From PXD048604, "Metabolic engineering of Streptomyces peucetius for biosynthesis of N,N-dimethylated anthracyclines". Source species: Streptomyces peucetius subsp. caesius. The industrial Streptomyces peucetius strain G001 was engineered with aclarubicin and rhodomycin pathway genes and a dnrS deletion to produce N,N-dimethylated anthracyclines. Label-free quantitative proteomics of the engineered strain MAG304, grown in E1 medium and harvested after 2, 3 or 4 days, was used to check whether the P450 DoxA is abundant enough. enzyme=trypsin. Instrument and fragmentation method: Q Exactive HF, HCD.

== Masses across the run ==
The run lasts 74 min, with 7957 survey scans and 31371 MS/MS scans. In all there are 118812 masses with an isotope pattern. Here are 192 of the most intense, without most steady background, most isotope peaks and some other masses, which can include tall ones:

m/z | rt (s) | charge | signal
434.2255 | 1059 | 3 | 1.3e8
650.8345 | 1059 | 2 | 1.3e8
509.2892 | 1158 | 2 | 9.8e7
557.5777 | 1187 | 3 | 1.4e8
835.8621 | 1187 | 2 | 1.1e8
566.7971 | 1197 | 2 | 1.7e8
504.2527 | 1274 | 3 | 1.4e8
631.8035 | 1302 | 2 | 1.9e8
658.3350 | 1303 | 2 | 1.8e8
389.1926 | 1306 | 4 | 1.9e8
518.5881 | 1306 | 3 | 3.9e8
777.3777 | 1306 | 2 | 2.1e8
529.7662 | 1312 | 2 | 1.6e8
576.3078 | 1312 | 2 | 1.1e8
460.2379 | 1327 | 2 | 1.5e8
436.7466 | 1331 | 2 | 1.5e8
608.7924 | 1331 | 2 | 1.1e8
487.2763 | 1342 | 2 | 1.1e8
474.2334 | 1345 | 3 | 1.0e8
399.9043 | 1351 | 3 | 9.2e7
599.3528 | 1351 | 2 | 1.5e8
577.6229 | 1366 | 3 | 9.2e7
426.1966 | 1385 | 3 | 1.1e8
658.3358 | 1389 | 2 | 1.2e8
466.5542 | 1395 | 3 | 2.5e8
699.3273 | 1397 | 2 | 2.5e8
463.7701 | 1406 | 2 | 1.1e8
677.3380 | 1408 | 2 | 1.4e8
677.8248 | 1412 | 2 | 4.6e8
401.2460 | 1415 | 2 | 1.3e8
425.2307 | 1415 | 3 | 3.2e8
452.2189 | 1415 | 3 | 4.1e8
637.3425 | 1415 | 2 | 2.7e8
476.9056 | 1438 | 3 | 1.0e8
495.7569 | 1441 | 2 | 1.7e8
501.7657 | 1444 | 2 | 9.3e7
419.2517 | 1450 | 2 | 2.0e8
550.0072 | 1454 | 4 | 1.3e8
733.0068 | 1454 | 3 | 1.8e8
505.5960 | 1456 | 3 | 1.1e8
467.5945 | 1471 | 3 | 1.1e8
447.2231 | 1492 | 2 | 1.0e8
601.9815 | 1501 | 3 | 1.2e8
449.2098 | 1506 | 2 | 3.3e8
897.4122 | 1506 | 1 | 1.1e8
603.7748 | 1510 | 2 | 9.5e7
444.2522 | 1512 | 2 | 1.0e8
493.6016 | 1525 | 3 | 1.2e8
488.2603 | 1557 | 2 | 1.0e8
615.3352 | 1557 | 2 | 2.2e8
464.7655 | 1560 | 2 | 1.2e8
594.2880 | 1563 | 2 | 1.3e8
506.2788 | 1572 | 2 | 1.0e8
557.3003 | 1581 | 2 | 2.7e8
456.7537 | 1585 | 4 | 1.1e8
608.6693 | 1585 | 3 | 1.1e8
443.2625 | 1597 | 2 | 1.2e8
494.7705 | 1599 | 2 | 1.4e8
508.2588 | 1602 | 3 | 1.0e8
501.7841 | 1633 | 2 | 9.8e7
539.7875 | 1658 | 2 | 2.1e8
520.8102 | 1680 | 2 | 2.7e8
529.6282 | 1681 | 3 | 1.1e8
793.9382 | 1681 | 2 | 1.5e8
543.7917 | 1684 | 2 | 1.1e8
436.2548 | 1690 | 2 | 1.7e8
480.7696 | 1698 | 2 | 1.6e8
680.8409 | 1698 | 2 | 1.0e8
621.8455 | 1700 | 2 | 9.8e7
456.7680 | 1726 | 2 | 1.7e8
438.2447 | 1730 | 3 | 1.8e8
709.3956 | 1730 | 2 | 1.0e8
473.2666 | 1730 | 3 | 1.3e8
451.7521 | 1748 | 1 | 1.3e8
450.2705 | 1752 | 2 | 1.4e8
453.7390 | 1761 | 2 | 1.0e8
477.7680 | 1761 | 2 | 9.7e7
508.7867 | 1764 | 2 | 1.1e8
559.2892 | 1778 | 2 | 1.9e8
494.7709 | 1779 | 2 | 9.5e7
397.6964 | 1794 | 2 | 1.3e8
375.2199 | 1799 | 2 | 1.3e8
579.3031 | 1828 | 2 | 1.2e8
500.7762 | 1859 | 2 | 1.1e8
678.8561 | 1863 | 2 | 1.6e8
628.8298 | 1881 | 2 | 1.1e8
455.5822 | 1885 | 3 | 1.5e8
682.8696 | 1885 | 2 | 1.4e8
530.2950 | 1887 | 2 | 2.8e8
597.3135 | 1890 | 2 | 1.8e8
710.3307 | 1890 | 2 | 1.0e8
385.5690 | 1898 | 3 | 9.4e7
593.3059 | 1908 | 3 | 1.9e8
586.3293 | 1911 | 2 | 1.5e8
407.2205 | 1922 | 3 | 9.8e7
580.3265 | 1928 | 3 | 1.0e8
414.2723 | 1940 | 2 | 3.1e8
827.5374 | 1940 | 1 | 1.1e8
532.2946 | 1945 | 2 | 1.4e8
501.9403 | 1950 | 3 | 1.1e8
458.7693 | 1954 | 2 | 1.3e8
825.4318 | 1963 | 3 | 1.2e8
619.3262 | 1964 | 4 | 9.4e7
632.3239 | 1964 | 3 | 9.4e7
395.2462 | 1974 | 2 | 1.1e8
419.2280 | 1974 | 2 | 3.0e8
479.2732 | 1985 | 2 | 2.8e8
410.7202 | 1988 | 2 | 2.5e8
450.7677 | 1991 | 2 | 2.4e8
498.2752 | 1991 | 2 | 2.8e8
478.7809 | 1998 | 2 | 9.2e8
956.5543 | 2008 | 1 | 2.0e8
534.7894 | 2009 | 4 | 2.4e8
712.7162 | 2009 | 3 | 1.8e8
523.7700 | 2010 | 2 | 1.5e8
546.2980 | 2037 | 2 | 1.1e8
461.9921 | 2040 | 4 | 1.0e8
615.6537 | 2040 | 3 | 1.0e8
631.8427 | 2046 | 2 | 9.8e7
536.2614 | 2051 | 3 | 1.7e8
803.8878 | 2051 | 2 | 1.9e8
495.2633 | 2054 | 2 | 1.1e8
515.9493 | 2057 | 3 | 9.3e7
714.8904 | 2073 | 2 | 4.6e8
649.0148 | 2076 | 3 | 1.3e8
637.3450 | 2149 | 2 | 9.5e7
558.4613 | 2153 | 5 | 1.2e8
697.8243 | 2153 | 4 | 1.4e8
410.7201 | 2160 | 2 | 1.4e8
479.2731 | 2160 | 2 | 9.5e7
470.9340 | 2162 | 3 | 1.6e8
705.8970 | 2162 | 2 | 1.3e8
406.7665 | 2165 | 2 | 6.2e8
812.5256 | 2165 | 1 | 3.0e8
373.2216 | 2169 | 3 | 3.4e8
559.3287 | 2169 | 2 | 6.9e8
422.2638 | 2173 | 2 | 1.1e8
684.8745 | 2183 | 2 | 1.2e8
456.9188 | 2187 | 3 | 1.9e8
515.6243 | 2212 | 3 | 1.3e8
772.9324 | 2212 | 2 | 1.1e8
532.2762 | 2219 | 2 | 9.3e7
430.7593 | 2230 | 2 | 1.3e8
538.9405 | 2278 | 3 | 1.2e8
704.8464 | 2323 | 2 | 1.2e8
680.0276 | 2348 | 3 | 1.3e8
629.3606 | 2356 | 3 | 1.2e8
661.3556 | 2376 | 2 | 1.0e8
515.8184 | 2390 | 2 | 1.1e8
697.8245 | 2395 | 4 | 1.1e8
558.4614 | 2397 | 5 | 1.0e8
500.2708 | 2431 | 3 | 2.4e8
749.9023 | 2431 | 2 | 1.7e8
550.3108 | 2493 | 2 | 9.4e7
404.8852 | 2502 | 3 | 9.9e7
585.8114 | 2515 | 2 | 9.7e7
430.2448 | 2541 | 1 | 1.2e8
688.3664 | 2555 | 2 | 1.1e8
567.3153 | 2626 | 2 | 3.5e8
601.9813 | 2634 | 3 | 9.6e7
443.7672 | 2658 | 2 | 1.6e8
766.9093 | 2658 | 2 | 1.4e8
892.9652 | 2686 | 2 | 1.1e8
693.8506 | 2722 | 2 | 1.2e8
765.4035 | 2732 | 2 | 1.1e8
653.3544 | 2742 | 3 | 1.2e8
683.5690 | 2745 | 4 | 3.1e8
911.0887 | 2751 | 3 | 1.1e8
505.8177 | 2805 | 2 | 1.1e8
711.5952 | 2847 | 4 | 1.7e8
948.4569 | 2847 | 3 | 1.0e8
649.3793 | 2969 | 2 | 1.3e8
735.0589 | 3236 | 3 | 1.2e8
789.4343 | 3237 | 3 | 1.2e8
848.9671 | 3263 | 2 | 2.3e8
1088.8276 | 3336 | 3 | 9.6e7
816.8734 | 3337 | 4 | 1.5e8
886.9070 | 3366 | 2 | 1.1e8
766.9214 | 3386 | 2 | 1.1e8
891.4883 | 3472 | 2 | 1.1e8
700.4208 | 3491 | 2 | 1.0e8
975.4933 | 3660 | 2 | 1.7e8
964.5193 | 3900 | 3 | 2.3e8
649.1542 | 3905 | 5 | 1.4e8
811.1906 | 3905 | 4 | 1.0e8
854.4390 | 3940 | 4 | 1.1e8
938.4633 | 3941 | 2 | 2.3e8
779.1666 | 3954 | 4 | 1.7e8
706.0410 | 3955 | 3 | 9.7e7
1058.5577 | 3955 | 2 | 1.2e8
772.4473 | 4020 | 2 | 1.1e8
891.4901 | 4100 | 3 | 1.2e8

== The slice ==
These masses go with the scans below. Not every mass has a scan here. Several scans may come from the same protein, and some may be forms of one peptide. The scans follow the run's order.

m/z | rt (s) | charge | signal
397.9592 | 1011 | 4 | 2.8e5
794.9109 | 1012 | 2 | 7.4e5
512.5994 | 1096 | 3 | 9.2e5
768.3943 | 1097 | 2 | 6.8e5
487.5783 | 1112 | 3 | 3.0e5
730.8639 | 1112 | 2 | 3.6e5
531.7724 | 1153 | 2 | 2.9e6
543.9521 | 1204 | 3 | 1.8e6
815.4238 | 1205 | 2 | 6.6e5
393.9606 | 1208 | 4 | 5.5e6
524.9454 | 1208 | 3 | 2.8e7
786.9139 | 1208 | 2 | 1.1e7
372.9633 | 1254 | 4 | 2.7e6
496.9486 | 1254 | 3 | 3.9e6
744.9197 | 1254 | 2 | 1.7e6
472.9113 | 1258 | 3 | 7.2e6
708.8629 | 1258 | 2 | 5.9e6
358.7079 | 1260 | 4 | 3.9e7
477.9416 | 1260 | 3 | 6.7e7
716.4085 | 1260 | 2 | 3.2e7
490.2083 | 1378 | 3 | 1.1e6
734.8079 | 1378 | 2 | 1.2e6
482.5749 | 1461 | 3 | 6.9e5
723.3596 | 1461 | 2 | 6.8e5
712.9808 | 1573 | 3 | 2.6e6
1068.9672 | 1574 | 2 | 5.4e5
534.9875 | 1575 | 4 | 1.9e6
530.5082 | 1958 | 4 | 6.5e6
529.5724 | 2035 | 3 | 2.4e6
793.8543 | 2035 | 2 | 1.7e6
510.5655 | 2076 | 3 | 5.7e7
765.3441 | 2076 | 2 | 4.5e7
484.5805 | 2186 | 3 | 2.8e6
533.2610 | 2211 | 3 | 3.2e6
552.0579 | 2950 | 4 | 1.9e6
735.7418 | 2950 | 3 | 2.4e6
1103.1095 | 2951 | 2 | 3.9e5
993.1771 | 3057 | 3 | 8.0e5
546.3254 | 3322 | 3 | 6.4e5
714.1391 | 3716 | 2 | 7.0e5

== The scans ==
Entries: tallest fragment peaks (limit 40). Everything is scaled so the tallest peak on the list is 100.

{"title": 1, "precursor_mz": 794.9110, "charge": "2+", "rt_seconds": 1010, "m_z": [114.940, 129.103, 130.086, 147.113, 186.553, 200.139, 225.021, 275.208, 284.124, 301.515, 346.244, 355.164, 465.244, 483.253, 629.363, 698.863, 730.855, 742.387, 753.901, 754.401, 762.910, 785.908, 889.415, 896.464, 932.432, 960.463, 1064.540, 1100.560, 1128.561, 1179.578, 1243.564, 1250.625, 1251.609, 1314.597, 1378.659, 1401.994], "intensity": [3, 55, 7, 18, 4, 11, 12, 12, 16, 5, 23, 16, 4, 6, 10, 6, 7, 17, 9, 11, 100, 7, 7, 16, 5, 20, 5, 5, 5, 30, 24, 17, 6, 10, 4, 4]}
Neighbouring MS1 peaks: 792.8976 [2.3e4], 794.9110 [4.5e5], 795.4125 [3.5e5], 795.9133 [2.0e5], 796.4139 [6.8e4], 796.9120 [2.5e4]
Assigned peaks: 147.113 is y1 +K; 275.208 is y2 +K; 346.244 is y3 +A; 629.363 is y6 +PAD; 742.387 is b7; 889.415 is b8 +M[+15.9949]; 960.463 is b9 +A; 1128.561 is b11 +PA; 1243.564 is b12 +D; 1314.597 is b13 +A; 129.103 is y1-H2O; 130.086 is y1-NH3; 896.464 is b9-CH4SO; 1179.578 is b12-CH4SO; 1100.560 is a11; 762.910 is prec-CH4SO^2; 785.908 is prec-H2O^2; 284.124 is internal PAD; 355.164 is internal APAD; 483.253 is internal PADAK
Best hit: RLTGNAEM[+15.9949]APADAKK
Est. probability: 99%
From: Large ribosomal subunit protein bL35 (rpmI, A0ABY6I2H5)

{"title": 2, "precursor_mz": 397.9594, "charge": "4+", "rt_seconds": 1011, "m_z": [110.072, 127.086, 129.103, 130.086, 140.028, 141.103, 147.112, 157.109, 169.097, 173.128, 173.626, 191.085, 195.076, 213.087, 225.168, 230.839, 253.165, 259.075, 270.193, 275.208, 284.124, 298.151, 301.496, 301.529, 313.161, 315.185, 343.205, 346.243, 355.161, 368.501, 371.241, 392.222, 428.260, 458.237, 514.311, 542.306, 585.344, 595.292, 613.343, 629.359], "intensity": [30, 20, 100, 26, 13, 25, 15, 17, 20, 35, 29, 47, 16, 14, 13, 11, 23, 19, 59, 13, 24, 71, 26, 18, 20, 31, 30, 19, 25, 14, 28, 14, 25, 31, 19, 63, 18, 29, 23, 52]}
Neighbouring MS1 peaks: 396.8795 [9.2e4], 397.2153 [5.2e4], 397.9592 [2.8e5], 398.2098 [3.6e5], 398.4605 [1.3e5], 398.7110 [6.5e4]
Same neutral mass as scan 1, at another charge and at about the same time. Recurring here: that scan's y1, y2, y3 and y6.
Assigned peaks: 147.112 is y1 +K; 275.208 is y2 +K; 346.243 is y3 +A; 173.626 is y3^2; 629.359 is y6 +PAD; 315.185 is y6^2; 270.193 is b2 +RL; 371.241 is b3 +T; 428.260 is b4 +G; 542.306 is b5 +N; 613.343 is b6 +A; 129.103 is y1-H2O; 130.086 is y1-NH3; 253.165 is b2-NH3; 127.086 is b2-NH3^2; 514.311 is a5; 585.344 is a6; 284.124 is internal PAD; 355.161 is internal APAD
Best hit: RLTGNAEM[+15.9949]APADAKK
Est. probability: 99%
From: Large ribosomal subunit protein bL35 (rpmI, A0ABY6I2H5)

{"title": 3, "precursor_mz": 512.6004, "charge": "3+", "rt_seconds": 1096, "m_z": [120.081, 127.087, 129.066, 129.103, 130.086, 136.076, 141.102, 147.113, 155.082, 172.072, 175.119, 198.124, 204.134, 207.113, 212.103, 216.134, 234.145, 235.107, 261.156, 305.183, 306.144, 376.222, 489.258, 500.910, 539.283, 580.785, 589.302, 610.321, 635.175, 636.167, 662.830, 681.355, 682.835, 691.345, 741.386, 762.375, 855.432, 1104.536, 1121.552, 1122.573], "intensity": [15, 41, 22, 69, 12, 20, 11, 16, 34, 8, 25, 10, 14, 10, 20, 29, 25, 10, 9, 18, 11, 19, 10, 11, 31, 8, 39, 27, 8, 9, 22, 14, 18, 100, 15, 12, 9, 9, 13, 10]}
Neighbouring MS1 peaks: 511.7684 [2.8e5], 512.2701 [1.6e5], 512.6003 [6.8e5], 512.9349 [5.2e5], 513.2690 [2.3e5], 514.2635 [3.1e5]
Assigned peaks: 147.113 is y1 +K; 234.145 is y2 +S; 305.183 is y3 +A; 376.222 is y4 +A; 539.283 is y5 +Y; 610.321 is y6 +A; 681.355 is y7 +A; 1121.552 is y12; 129.066 is b2 +AG; 741.386 is b9; 855.432 is b10 +N; 580.785 is b13^2 +AAY; 129.103 is y1-H2O; 130.086 is y1-NH3; 216.134 is y2-H2O; 1104.536 is y12-NH3; 306.144 is internal AAY; 136.076 is Y immonium
Best hit: AGASKPTAGNAAYAASK
Est. probability: 99%

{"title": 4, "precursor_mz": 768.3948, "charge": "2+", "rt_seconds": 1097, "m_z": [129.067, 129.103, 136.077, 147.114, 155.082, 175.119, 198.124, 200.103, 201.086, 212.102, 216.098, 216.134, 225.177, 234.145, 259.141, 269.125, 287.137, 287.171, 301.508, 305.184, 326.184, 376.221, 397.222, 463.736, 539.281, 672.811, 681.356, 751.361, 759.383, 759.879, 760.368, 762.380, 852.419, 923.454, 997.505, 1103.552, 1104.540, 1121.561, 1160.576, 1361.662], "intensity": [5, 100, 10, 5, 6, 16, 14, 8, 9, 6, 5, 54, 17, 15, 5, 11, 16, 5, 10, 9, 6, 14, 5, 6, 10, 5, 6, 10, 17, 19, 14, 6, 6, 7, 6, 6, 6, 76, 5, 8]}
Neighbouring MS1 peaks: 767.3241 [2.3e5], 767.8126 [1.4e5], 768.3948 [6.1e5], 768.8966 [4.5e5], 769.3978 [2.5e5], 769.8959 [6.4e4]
The same neutral mass as scan 3, in a different charge state and at about the same time. The peaks in common include that scan's b2, y1, y2, y3, y4, y5, y7 and y12.
Assigned peaks: 147.114 is y1 +K; 234.145 is y2 +S; 305.184 is y3 +A; 376.221 is y4 +A; 539.281 is y5 +Y; 681.356 is y7 +AA; 852.419 is y9 +GN; 923.454 is y10 +A; 1121.561 is y12 +PT; 129.067 is b2 +AG; 200.103 is b3 +A; 287.137 is b4 +S; 463.736 is b11^2; 997.505 is b12 +A; 1160.576 is b13 +Y; 129.103 is y1-H2O; 216.134 is y2-H2O; 287.171 is y3-H2O; 1103.552 is y12-H2O; 1104.540 is y12-NH3; 269.125 is b4-H2O; 397.222 is b5-H2O; 259.141 is a4; 759.383 is prec-H2O^2; 759.879 is prec-NH3^2; 216.098 is internal GAS; 136.077 is Y immonium
Best hit: AGASKPTAGNAAYAASK
Est. probability: 99%

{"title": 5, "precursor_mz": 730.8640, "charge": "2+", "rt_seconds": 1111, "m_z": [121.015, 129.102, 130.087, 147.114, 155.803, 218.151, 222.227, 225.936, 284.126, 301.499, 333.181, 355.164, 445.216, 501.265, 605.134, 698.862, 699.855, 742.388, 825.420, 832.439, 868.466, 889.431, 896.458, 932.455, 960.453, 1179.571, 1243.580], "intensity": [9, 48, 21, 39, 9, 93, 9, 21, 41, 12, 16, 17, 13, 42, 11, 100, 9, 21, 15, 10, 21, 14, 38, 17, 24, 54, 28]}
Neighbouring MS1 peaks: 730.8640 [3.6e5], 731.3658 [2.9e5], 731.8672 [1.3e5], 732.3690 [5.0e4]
Relative to scan 1, the neutral mass is about 128.09 Da lighter. Shared peaks include that scan's b7, b8, b9, b12 and y1. Shifted by that mass: scan 1's y3 to 218.151 (y2 here), y6 to 501.265 (y5 here).
Assigned peaks: 147.114 is y1 +K; 218.151 is y2 +A; 333.181 is y3 +D; 501.265 is y5 +PA; 742.388 is b7; 889.431 is b8 +M[+15.9949]; 445.216 is b8^2; 960.453 is b9 +A; 1243.580 is b12 +PAD; 129.102 is y1-H2O; 130.087 is y1-NH3; 825.420 is b8-CH4SO; 896.458 is b9-CH4SO; 698.862 is prec-CH4SO^2; 284.126 is internal PAD; 355.164 is internal APAD
Best hit: RLTGNAEM[+15.9949]APADAK
Est. probability: 90%
From: Large ribosomal subunit protein bL35 (rpmI, A0ABY6I2H5)

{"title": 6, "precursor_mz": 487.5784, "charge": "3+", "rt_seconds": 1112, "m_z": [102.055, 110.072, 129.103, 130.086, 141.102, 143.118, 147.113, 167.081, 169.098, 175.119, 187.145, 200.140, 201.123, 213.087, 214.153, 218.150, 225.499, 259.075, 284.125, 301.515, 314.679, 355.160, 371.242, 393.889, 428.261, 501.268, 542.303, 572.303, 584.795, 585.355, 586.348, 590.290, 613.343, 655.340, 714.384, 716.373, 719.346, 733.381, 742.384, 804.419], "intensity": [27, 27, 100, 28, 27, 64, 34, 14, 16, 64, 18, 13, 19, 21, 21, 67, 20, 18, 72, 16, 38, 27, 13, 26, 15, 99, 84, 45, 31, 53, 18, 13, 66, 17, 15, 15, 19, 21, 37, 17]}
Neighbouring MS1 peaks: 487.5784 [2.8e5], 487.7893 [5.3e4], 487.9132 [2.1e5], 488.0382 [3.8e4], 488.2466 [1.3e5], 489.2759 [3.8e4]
Same neutral mass as scan 5, at another charge and at about the same time. Shared peaks include that scan's b7, y1, y2 and y5.
Assigned peaks: 147.113 is y1 +K; 218.150 is y2 +A; 501.268 is y5 +PAD; 572.303 is y6 +A; 719.346 is y7 +M[+15.9949]; 371.242 is b3 +RLT; 428.261 is b4 +G; 542.303 is b5 +N; 613.343 is b6 +A; 742.384 is b7 +E; 129.103 is y1-H2O; 130.086 is y1-NH3; 200.140 is y2-H2O; 201.123 is y2-NH3; 655.340 is y7-CH4SO; 284.125 is internal PAD; 355.160 is internal APAD; 102.055 is E immonium
Best hit: RLTGNAEM[+15.9949]APADAK
Est. probability: 99%
From: Large ribosomal subunit protein bL35 (rpmI, A0ABY6I2H5)

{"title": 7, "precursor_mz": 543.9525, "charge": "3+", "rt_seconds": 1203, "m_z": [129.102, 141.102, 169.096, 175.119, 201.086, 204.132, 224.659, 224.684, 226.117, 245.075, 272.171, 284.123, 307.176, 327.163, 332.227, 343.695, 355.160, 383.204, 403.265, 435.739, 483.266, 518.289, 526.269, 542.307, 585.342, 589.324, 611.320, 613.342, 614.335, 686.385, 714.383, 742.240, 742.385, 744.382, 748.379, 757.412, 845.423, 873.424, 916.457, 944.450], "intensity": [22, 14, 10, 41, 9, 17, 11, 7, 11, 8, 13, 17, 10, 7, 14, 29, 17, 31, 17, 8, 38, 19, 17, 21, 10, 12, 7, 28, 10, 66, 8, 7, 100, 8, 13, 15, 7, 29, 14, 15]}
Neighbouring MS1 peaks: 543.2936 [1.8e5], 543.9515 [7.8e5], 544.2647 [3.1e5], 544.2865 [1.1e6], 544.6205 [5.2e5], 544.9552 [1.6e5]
Relative to scan 6, the neutral mass is about 169.12 Da heavier. The peaks in common include scan 6's b5, b6 and b7.
Assigned peaks: 332.227 is y2 +K[+57.0215]K; 403.265 is y3 +A; 518.289 is y4 +D; 589.324 is y5 +A; 686.385 is y6 +P; 343.695 is y6^2; 757.412 is y7 +A; 542.307 is b5; 613.342 is b6 +A; 307.176 is b6^2; 742.385 is b7 +E; 873.424 is b8 +M; 944.450 is b9 +A; 129.102 is y1-H2O; 585.342 is a6; 845.423 is a8; 141.102 is internal AP-CO; 169.096 is internal AP; 201.086 is internal AE; 284.123 is internal PAD; 355.160 is internal APAD
Best hit: RLTGNAEMAPADAK[+57.0215]K
Est. probability: 55%
Competing matches: RLTGNAEMAPADAKK[+57.0215] (confidence 15%)
From: Large ribosomal subunit protein bL35 (rpmI, A0ABY6I2H5), if the peptide is right

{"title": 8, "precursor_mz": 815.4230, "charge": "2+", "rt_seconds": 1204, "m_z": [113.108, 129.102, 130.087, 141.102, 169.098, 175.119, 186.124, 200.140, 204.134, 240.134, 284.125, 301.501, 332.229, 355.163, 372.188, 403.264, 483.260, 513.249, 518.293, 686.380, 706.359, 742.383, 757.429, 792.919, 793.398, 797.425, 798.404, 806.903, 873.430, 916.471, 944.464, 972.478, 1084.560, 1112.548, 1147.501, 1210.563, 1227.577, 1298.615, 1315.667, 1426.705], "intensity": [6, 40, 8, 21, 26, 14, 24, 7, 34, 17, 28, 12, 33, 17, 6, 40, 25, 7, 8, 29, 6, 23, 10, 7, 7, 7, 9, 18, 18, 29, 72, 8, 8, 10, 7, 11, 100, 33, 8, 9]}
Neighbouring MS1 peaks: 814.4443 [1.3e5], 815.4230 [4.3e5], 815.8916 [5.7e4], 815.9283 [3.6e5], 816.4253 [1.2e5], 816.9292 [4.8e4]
Assigned peaks: no assignments
Best hit: unidentified

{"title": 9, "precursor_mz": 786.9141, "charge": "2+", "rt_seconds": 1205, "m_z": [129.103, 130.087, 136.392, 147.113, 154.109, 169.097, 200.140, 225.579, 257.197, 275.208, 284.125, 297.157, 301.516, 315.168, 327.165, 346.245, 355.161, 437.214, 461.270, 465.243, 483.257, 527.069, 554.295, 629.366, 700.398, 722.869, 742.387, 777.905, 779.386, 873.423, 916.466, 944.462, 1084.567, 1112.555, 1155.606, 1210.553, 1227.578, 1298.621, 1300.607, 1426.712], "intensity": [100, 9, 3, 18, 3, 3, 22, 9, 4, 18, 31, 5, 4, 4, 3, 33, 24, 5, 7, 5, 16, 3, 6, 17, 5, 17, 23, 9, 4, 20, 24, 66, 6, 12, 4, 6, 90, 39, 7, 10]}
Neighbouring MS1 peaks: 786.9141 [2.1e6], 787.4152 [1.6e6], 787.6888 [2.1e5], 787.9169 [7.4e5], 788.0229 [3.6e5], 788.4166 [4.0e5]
Compared with scan 1, the neutral mass is about 15.99 Da lighter. Recurring here: that scan's b7, y1, y2, y3 and y6. Shifted by that mass: that scan's b8 to 873.423, b9 to 944.462, b11 to 1112.555, b12 to 1227.578, b13 to 1298.621.
Assigned peaks: 147.113 is y1 +K; 275.208 is y2 +K; 346.245 is y3 +A; 461.270 is y4 +D; 629.366 is y6 +PA; 700.398 is y7 +A; 742.387 is b7; 873.423 is b8 +M; 437.214 is b8^2; 944.462 is b9 +A; 1112.555 is b11 +PA; 1227.578 is b12 +D; 1298.621 is b13 +A; 1426.712 is b14 +K; 129.103 is y1-H2O; 130.087 is y1-NH3; 257.197 is y2-H2O; 1210.553 is b12-NH3; 916.466 is a9; 777.905 is prec-H2O^2; 169.097 is internal AP; 200.140 is internal AK; 284.125 is internal PAD; 315.168 is internal DAK; 355.161 is internal APAD; 483.257 is internal PADAK
Best hit: RLTGNAEMAPADAKK
Est. probability: 99%
From: Large ribosomal subunit protein bL35 (rpmI, A0ABY6I2H5)

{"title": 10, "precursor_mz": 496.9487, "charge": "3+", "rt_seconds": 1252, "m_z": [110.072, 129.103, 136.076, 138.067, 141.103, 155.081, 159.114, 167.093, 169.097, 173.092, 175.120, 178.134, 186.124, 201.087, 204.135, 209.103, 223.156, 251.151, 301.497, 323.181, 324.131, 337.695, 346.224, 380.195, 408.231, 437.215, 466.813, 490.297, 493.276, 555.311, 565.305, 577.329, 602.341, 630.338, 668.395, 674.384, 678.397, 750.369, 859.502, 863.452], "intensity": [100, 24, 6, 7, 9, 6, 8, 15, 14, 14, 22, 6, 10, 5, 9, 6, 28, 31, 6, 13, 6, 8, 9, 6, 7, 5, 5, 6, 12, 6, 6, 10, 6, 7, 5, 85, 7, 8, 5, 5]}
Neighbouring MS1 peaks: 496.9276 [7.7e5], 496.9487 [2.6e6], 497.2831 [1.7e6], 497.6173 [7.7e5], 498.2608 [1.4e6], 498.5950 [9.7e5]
Assigned peaks: 175.120 is y1 +R; 490.297 is y4 +TLT; 577.329 is y5 +S; 674.384 is y6 +P; 337.695 is y6^2; 859.502 is y7 +K[+57.0215]; 251.151 is b2 +HL; 493.276 is b4 +LE; 630.338 is b5 +H; 408.231 is b6^2 +K[+57.0215]; 186.124 is y3-H2O^2; 346.224 is b3-H2O; 223.156 is a2; 602.341 is a5; 323.181 is internal HK[+57.0215]; 380.195 is internal LEH; 110.072 is H immonium
Best hit: HLLEHK[+57.0215]PSTLTR
Est. probability: 90%
From: Large ribosomal subunit protein bL35 (rpmI, A0ABY6I2H5)

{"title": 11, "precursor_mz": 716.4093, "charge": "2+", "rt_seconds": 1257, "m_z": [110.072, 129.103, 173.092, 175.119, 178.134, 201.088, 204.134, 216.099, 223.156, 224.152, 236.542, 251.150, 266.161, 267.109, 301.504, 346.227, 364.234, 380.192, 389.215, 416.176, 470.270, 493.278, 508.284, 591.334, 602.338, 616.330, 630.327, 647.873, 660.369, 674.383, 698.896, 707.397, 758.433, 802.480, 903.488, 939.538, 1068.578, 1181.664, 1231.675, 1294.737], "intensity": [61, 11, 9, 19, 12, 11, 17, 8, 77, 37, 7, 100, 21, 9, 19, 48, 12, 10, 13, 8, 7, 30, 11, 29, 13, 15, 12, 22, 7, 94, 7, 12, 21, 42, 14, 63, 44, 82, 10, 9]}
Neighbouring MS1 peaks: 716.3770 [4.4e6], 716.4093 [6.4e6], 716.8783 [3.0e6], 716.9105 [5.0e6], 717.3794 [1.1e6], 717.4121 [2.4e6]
Against scan 10, this peptide measures about 57.02 Da lighter. Shared peaks include scan 10's b2, b4, b5, y1 and y6. Shifted by that mass: that scan's y7 to 802.480.
Assigned peaks: 175.119 is y1 +R; 674.383 is y6; 802.480 is y7 +K; 939.538 is y8 +H; 470.270 is y8^2; 1068.578 is y9 +E; 1181.664 is y10 +L; 591.334 is y10^2; 1294.737 is y11 +L; 647.873 is y11^2; 251.150 is b2 +HL; 364.234 is b3 +L; 493.278 is b4 +E; 630.327 is b5 +H; 758.433 is b6 +K; 346.227 is b3-H2O; 223.156 is a2; 602.338 is a5; 707.397 is prec-H2O^2; 266.161 is internal HK; 267.109 is internal EH; 380.192 is internal LEH; 508.284 is internal LEHK; 110.072 is H immonium
Best hit: HLLEHKPSTLTR
Est. probability: 99%
From: Large ribosomal subunit protein bL35 (rpmI, A0ABY6I2H5)
Further peaks fit a co-eluting peptide: AESGAIDKATVNAGK, charge 2, m/z 716.38; its peaks: 201.088 is b2; 204.134 is y2; 389.215 is y4; 416.176 is b5; 660.369 is y7; 903.488 is y9

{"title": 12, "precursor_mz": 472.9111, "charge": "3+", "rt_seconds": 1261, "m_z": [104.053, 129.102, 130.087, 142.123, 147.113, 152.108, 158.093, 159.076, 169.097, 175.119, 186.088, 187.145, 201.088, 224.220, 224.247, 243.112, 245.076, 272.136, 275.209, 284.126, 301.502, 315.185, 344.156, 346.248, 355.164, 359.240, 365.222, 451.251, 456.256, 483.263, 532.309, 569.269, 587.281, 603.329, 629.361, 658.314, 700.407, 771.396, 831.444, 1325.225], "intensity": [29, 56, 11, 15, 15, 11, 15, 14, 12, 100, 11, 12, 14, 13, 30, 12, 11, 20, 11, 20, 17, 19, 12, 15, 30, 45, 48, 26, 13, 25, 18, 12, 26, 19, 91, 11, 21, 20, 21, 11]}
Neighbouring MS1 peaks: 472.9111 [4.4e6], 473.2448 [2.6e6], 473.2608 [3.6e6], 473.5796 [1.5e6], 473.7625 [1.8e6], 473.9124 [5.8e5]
Against scan 9, this peptide measures about 156.10 Da lighter. The peaks in common include that scan's y1, y2, y3, y6 and y7.
Assigned peaks: 147.113 is y1 +K; 275.209 is y2 +K; 346.248 is y3 +A; 532.309 is y5 +AD; 629.361 is y6 +P; 315.185 is y6^2; 700.407 is y7 +A; 831.444 is y8 +M; 129.102 is y1-H2O; 130.087 is y1-NH3; 187.145 is a2; 243.112 is internal GNA; 284.126 is internal PAD; 344.156 is internal TGNA; 355.164 is internal APAD; 104.053 is M immonium
Best hit: LTGNAEMAPADAKK
Est. probability: 99%
From: Large ribosomal subunit protein bL35 (rpmI, A0ABY6I2H5)

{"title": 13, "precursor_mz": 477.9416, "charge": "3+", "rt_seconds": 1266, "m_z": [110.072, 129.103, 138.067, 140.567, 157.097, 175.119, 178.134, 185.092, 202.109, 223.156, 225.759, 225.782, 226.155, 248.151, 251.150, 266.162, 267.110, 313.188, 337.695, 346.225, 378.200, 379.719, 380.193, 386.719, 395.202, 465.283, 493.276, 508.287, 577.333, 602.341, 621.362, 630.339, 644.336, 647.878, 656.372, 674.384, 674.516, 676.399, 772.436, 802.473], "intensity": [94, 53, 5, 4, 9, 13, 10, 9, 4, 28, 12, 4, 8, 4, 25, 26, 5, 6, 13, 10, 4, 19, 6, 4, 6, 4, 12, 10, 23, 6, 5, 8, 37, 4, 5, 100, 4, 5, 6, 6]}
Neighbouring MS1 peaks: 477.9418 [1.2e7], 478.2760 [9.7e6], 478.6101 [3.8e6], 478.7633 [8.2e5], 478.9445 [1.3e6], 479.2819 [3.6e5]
Same neutral mass as scan 11, at another charge and at about the same time. The peaks in common include scan 11's b2, b4, b5, y1, y6, y7 and y11^2.
Assigned peaks: 175.119 is y1 +R; 577.333 is y5; 674.384 is y6 +P; 337.695 is y6^2; 802.473 is y7 +K; 647.878 is y11^2; 251.150 is b2 +HL; 493.276 is b4 +LE; 630.339 is b5 +H; 379.719 is b6^2 +K; 656.372 is y6-H2O; 346.225 is b3-H2O; 223.156 is a2; 465.283 is a4; 602.341 is a5; 157.097 is internal PS-CO; 185.092 is internal PS; 226.155 is internal KP; 266.162 is internal HK; 267.110 is internal EH; 313.188 is internal KPS; 380.193 is internal LEH; 395.202 is internal EHK; 508.287 is internal LEHK; 110.072 is H immonium
Best hit: HLLEHKPSTLTR
Est. probability: 99%
From: Large ribosomal subunit protein bL35 (rpmI, A0ABY6I2H5)

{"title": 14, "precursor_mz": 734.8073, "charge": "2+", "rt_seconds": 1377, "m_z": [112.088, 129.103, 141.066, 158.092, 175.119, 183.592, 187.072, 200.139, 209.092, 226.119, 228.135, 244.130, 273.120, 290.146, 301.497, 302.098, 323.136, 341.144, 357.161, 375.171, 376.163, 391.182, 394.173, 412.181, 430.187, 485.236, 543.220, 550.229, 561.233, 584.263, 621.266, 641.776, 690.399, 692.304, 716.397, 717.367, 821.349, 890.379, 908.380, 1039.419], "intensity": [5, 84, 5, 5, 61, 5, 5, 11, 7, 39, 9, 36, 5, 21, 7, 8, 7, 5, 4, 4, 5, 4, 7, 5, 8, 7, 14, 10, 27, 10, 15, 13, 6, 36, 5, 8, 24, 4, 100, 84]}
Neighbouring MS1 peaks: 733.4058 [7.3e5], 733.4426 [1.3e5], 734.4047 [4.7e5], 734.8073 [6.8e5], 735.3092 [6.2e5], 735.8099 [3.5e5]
Assigned peaks: 175.119 is y1 +R; 290.146 is y2 +D; 550.229 is y4 +ME; 621.266 is y5 +A; 692.304 is y6 +A; 821.349 is y7 +E; 908.380 is y8 +S; 1039.419 is y9 +M; 584.263 is y10^2 +K; 641.776 is y11^2 +D; 187.072 is b2 +AD; 302.098 is b3 +D; 561.233 is b5 +KM; 158.092 is y1-NH3; 273.120 is y2-NH3; 412.181 is b4-H2O; 543.220 is b5-H2O; 244.130 is internal DK; 375.171 is internal DKM; 112.088 is R-NH3 immonium
Best hit: ADDKMSEAAMEDR
Est. probability: 99%

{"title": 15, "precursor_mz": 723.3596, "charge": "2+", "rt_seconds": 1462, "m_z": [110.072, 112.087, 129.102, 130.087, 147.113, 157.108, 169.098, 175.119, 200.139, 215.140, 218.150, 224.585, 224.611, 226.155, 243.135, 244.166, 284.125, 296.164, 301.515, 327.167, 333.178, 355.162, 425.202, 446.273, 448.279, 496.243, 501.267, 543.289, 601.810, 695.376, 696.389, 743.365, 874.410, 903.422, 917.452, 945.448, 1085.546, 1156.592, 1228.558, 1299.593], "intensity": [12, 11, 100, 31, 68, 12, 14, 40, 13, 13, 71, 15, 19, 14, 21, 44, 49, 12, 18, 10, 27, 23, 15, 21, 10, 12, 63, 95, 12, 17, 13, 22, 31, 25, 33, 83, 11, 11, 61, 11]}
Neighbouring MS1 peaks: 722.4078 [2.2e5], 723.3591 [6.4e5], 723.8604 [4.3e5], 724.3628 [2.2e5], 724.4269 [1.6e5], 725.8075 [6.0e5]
Against scan 6, the neutral mass is about 15.01 Da lighter. The peaks in common include that scan's y1, y2 and y5.
Assigned peaks: 147.113 is y1 +K; 218.150 is y2 +A; 333.178 is y3 +D; 501.267 is y5 +PA; 903.422 is y9; 543.289 is b5; 743.365 is b7 +AE; 874.410 is b8 +M; 945.448 is b9 +A; 1228.558 is b12 +PAD; 1299.593 is b13 +A; 129.102 is y1-H2O; 130.087 is y1-NH3; 200.139 is y2-H2O; 917.452 is a9; 169.098 is internal AP; 215.140 is internal LT; 284.125 is internal PAD; 355.162 is internal APAD; 112.087 is R-NH3 immonium
Best hit: RLTGN[+0.9840]AEMAPADAK
Est. probability: 98%
From: Large ribosomal subunit protein bL35 (rpmI, A0ABY6I2H5)

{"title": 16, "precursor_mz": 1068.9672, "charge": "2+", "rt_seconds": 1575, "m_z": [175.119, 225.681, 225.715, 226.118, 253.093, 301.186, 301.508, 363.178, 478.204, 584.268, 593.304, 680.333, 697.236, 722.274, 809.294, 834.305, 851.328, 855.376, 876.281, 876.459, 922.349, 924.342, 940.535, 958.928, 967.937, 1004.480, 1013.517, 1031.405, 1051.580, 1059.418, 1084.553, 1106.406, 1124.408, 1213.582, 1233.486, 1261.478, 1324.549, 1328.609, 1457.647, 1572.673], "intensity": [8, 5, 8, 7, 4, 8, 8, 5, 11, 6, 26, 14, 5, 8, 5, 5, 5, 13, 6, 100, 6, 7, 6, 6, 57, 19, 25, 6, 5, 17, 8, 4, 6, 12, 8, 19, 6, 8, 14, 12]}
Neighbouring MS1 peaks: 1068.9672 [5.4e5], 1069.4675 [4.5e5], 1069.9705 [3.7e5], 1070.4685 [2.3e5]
Assigned peaks: 175.119 is y1 +R; 593.304 is y5; 680.333 is y6 +S; 876.459 is y8 +PV; 1013.517 is y9 +H; 1084.553 is y10 +A; 1213.582 is y11 +E; 1328.609 is y12 +D; 1457.647 is y13 +E; 1572.673 is y14 +D; 855.376 is y15^2 +H; 967.937 is y17^2 +PQ; 809.294 is b7; 924.342 is b8 +D; 1124.408 is b10 +EA; 1261.478 is b11 +H; 958.928 is y17-H2O^2; 1106.406 is b10-H2O; 226.118 is internal PQ; 253.093 is internal HD; 363.178 is internal PQH; 478.204 is internal DPQH; 722.274 is internal PQHDED
Best hit: SDPQHDEDEAHPVSPSFSR
Est. probability: 99%

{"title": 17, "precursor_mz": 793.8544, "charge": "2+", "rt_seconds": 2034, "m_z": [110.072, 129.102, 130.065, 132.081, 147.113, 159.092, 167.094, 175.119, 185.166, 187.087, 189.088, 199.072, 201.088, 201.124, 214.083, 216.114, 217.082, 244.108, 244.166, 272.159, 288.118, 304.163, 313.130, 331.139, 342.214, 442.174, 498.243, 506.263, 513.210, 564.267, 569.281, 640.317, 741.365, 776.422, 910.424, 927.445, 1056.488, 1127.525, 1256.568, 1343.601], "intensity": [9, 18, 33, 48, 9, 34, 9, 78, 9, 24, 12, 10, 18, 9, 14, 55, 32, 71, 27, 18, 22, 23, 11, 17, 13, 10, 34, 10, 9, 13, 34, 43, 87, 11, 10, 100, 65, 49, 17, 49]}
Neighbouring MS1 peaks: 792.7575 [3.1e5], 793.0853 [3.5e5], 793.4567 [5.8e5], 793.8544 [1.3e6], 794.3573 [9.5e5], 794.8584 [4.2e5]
Assigned peaks: 175.119 is y1 +R; 304.163 is y2 +E; 498.243 is y3 +H[+57.0215]; 569.281 is y4 +A; 640.317 is y5 +A; 741.365 is y6 +T; 927.445 is y7 +W; 1056.488 is y8 +E; 1127.525 is y9 +A; 564.267 is y9^2; 1256.568 is y10 +E; 1343.601 is y11 +S; 244.108 is b2 +GW; 331.139 is b3 +S; 910.424 is y7-NH3; 313.130 is b3-H2O; 442.174 is b4-H2O; 513.210 is b5-H2O; 216.114 is a2; 189.088 is internal SE-CO; 199.072 is internal SE-H2O; 201.088 is internal EA; 217.082 is internal SE; 288.118 is internal SEA; 110.072 is H immonium; 159.092 is W immonium
Best hit: GWSEAEWTAAH[+57.0215]ER
Est. probability: 75%

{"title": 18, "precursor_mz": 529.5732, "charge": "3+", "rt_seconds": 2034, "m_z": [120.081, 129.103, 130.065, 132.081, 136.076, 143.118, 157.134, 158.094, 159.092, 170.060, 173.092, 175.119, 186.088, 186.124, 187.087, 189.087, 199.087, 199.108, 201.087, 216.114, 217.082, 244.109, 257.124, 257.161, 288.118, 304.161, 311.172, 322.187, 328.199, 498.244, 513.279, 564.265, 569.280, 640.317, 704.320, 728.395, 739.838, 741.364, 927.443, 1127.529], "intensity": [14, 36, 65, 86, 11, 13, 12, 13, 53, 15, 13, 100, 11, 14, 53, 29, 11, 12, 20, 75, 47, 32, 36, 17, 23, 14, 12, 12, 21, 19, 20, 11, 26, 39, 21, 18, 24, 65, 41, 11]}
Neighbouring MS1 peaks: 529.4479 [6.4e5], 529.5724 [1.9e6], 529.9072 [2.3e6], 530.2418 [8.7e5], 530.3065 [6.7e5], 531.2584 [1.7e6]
Assigned peaks: 175.119 is y1 +R; 304.161 is y2 +E; 498.244 is y3 +H[+57.0215]; 569.280 is y4 +A; 640.317 is y5 +A; 741.364 is y6 +T; 927.443 is y7 +W; 1127.529 is y9 +AE; 564.265 is y9^2; 244.109 is b2 +GW; 158.094 is y1-NH3; 216.114 is a2; 173.092 is internal TA; 189.087 is internal SE-CO; 201.087 is internal EA; 217.082 is internal SE; 288.118 is internal SEA; 159.092 is W immonium
Best hit: GWSEAEWTAAH[+57.0215]ER
Est. probability: 90%

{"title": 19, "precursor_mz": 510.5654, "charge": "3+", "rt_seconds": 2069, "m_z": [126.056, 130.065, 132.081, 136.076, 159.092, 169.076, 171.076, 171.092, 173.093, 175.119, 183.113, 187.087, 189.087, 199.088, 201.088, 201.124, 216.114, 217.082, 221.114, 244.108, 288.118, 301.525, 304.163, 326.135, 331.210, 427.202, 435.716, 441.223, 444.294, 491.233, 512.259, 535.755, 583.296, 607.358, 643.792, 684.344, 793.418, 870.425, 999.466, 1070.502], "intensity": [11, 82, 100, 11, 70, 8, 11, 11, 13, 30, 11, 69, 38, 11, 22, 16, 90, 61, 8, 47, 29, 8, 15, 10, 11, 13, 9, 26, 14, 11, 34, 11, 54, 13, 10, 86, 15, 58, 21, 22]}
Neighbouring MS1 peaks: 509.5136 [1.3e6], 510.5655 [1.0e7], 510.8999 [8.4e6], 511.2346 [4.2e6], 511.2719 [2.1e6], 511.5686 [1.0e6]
Against scan 18, this peptide measures about 57.02 Da lighter. Shared peaks include scan 18's b2, y1 and y2. Moved by the same mass: scan 18's y3 to 441.223, y4 to 512.259, y5 to 583.296, y6 to 684.344, y7 to 870.425.
Assigned peaks: 175.119 is y1 +R; 304.163 is y2 +E; 441.223 is y3 +H; 221.114 is y3^2; 512.259 is y4 +A; 583.296 is y5 +A; 684.344 is y6 +T; 870.425 is y7 +W; 435.716 is y7^2; 999.466 is y8 +E; 1070.502 is y9 +A; 535.755 is y9^2; 643.792 is y11^2 +SE; 244.108 is b2 +GW; 427.202 is y7-NH3^2; 491.233 is y8-H2O^2; 216.114 is a2; 173.093 is internal TA; 189.087 is internal SE-CO; 201.088 is internal EA; 217.082 is internal SE; 288.118 is internal SEA; 159.092 is W immonium
Best hit: GWSEAEWTAAHER
Est. probability: 99%

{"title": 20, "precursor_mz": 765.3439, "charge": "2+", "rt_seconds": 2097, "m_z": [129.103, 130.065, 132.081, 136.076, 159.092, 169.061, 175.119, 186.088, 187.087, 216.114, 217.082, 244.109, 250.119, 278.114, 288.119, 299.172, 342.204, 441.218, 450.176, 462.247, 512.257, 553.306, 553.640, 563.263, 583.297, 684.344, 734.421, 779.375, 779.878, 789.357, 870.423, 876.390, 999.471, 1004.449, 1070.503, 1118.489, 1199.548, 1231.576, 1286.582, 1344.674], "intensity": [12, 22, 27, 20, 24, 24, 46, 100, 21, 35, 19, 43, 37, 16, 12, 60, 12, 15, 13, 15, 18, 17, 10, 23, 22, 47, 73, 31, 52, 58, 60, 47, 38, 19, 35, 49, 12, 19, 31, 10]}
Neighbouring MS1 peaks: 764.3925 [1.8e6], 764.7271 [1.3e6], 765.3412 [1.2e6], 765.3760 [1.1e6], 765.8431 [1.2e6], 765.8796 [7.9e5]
The same neutral mass as scan 19, at another charge and at about the same time. Shared peaks include that scan's y1, y3, y4, y5, y6, y7, y8 and y9.
Assigned peaks: 175.119 is y1 +R; 441.218 is y3 +HE; 512.257 is y4 +A; 583.297 is y5 +A; 684.344 is y6 +T; 870.423 is y7 +W; 999.471 is y8 +E; 1070.503 is y9 +A; 1199.548 is y10 +E; 1286.582 is y11 +S; 244.109 is b2 +GW; 216.114 is a2; 288.119 is internal SEA; 159.092 is W immonium
Best hit: GWSEAEWTAAHER
Est. probability: 99%
Further peaks fit a co-eluting peptide: GQLLNQSPELRDC[+57.0215], charge 2, m/z 765.37; its peaks: 186.088 is b2; 299.172 is b3; 450.176 is y3; 563.263 is y4; 789.357 is y6; 876.390 is y7; 1004.449 is y8; 1118.489 is y9; 1231.576 is y10

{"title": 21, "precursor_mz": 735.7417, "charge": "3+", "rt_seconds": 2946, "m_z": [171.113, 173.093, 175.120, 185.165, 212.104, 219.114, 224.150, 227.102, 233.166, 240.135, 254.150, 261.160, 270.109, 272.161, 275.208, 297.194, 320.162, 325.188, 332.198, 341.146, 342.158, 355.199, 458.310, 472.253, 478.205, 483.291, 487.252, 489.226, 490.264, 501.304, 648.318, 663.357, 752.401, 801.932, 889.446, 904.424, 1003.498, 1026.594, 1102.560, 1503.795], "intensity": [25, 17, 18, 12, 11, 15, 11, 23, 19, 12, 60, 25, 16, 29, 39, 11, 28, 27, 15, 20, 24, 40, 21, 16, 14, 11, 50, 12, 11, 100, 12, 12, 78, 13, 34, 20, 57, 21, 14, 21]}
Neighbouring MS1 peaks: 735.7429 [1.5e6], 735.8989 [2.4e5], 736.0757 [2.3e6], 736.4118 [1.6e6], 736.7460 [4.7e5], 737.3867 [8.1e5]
Assigned peaks: 275.208 is y2 +KK; 501.304 is y4 +PE; 1026.594 is y10; 1503.795 is y15; 752.401 is y15^2; 801.932 is y16^2 +V; 171.113 is b2 +GI; 272.161 is b3 +T; 490.264 is b5 +AF; 483.291 is y4-H2O; 254.150 is b3-H2O; 325.188 is b4-H2O; 472.253 is b5-H2O; 173.093 is internal TA; 219.114 is internal AF; 227.102 is internal PE; 233.166 is internal FL-CO; 261.160 is internal FL; 270.109 is internal PGD; 320.162 is internal TAF; 332.198 is internal AFL; 341.146 is internal PGDA; 355.199 is internal PEK; 478.205 is internal PGDAH
Best hit: GITAFLVPGDAHGLNAAVPEKK
Est. probability: 90%

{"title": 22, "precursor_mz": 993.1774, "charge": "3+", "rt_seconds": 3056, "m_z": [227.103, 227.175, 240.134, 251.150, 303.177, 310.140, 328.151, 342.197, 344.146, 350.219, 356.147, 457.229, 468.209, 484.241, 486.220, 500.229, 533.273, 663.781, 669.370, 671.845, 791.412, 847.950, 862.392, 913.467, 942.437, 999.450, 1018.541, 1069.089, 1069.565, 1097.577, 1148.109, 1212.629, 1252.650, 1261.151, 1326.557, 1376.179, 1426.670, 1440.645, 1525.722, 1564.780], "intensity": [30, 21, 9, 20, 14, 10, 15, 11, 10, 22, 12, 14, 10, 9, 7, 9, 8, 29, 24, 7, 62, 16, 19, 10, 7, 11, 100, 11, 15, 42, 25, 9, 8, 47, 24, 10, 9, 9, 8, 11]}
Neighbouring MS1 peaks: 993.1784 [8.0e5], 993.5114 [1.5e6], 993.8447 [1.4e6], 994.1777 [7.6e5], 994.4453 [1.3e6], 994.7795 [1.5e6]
Assigned peaks: 669.370 is y7; 671.845 is y12^2; 791.412 is y15^2 +PAA; 847.950 is y16^2 +I; 913.467 is y17^2 +M; 1018.541 is y19^2 +PL; 1097.577 is y21^2 +GT; 1148.109 is y22^2 +T; 1212.629 is y23^2 +E; 1261.151 is y24^2 +P; 1376.179 is y26^2 +DD; 227.175 is b2 +II; 342.197 is b3 +D; 457.229 is b4 +D; 942.437 is b9; 1564.780 is b15; 1252.650 is y24-NH3^2; 227.103 is internal PE; 240.134 is internal PAA; 310.140 is internal PET-H2O; 328.151 is internal PET; 344.146 is internal IDD; 486.220 is internal PETGT
Best hit: IIDDPETGTPLMIPAAPQRYEPAGTPAR
Est. probability: 90%

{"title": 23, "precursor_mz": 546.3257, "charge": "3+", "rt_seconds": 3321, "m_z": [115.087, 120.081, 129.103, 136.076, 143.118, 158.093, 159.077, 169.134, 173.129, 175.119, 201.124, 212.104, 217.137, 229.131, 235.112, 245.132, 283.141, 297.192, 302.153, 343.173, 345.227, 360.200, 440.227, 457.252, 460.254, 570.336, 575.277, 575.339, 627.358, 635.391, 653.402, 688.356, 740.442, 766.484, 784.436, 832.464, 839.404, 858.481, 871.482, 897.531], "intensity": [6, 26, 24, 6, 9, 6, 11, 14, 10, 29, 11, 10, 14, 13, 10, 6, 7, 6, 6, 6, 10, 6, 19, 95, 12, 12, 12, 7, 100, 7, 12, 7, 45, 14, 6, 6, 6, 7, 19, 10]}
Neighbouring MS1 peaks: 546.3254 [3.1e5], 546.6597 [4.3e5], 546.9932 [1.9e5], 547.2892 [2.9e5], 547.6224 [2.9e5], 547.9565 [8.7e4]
Assigned peaks: 175.119 is y1 +R; 360.200 is y3 +NA; 457.252 is y4 +P; 229.131 is y4^2; 570.336 is y5 +L; 627.358 is y6 +G; 740.442 is y7 +L; 871.482 is y8 +M; 653.402 is b7; 766.484 is b8 +I; 897.531 is b9 +M; 158.093 is y1-NH3; 343.173 is y3-NH3; 440.227 is y4-NH3; 635.391 is b7-H2O; 173.129 is internal SI-CO; 201.124 is internal SI; 212.104 is internal PN; 217.137 is internal IM-CO; 245.132 is internal IM; 283.141 is internal PNA; 302.153 is internal MLG
Best hit: LKAGPVSIMLGLPNAR
Est. probability: 98%
From: ATP-binding cassette domain-containing protein (OGH68_08660, A0ABY6I3I9)
Further peaks fit a co-eluting peptide: DAFPHTIGLLDDAVR, charge 3, m/z 547.29; its peaks: 345.227 is y3; 460.254 is y4; 575.277 is y5; 839.404 is b8

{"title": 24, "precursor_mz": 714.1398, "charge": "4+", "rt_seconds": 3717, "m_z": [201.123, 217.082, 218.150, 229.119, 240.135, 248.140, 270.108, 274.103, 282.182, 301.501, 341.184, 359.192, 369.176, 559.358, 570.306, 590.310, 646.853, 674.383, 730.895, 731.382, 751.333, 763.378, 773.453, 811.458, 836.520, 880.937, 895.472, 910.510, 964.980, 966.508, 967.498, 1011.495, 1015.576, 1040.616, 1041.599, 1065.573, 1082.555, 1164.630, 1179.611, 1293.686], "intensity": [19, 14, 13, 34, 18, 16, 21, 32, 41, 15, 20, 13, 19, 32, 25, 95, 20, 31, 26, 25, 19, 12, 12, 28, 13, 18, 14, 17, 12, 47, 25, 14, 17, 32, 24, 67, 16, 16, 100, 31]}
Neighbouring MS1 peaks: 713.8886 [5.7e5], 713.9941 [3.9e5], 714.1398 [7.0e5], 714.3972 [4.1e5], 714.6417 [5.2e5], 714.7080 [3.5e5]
Assigned peaks: 559.358 is y5; 674.383 is y6 +D; 910.510 is y8 +VH; 1082.555 is y10 +GD; 1179.611 is y11 +P; 590.310 is y11^2; 646.853 is y12^2 +L; 730.895 is y14^2 +PA; 570.306 is b5; 895.472 is b8 +PEV; 966.508 is b9 +A; 1065.573 is b10 +V; 1164.630 is b11 +V; 1293.686 is b12 +E; 201.123 is internal EV-CO; 229.119 is internal EV; 270.108 is internal PGD; 282.182 is internal PAL; 369.176 is internal PGDV
Best hit: FTALHPEVAVVEVPALPGDVHDLTGLR isolated at M+1
Est. probability: 98%

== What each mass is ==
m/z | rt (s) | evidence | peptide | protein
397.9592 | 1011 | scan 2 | RLTGNAEM[+15.9949]APADAKK | rpmI
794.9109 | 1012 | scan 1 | RLTGNAEM[+15.9949]APADAKK | rpmI
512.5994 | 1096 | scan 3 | AGASKPTAGNAAYAASK | -
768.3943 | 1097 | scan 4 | AGASKPTAGNAAYAASK | -
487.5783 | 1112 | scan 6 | RLTGNAEM[+15.9949]APADAK | rpmI
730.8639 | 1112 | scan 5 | RLTGNAEM[+15.9949]APADAK | rpmI
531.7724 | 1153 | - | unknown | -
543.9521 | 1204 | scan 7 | RLTGNAEMAPADAK[+57.0215]K (uncertain) | rpmI, if the peptide is right
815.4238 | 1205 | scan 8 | unknown | -
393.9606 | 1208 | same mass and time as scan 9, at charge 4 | RLTGNAEMAPADAKK | rpmI
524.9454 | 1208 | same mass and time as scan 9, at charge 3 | RLTGNAEMAPADAKK | rpmI
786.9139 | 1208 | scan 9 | RLTGNAEMAPADAKK | rpmI
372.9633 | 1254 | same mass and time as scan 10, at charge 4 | HLLEHK[+57.0215]PSTLTR | rpmI
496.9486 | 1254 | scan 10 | HLLEHK[+57.0215]PSTLTR | rpmI
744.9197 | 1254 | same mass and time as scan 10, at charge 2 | HLLEHK[+57.0215]PSTLTR | rpmI
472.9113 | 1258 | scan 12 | LTGNAEMAPADAKK | rpmI
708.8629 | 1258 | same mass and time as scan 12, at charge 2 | LTGNAEMAPADAKK | rpmI
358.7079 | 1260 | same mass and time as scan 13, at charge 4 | HLLEHKPSTLTR | rpmI
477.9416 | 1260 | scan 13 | HLLEHKPSTLTR | rpmI
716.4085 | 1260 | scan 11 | HLLEHKPSTLTR | rpmI
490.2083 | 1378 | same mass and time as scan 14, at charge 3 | ADDKMSEAAMEDR | -
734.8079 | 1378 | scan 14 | ADDKMSEAAMEDR | -
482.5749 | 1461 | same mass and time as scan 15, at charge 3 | RLTGN[+0.9840]AEMAPADAK | rpmI
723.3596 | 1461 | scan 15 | RLTGN[+0.9840]AEMAPADAK | rpmI
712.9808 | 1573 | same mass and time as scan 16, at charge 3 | SDPQHDEDEAHPVSPSFSR | -
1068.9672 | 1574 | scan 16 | SDPQHDEDEAHPVSPSFSR | -
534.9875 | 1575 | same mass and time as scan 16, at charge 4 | SDPQHDEDEAHPVSPSFSR | -
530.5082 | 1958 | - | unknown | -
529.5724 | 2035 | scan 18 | GWSEAEWTAAH[+57.0215]ER | -
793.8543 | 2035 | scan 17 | GWSEAEWTAAH[+57.0215]ER (uncertain) | -
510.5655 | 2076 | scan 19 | GWSEAEWTAAHER | -
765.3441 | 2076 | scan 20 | GWSEAEWTAAHER | -
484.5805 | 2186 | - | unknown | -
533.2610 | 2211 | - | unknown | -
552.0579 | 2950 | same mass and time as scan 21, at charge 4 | GITAFLVPGDAHGLNAAVPEKK | -
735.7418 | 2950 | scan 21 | GITAFLVPGDAHGLNAAVPEKK | -
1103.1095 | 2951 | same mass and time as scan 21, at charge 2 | GITAFLVPGDAHGLNAAVPEKK | -
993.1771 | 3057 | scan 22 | IIDDPETGTPLMIPAAPQRYEPAGTPAR | -
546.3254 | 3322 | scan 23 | LKAGPVSIMLGLPNAR | ATP-binding cassette domain-containing protein (A0ABY6I3I9)
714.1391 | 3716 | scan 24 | FTALHPEVAVVEVPALPGDVHDLTGLR isolated at M+1 | -

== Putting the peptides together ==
- Scans 1, 2, 5, 6, 9, 10, 11, 12, 13 and 15: 4 peptides of Large ribosomal subunit protein bL35 (rpmI, A0ABY6I2H5). These scans cover residues 31-57 of its 64 residues. Scan 7 may belong here too.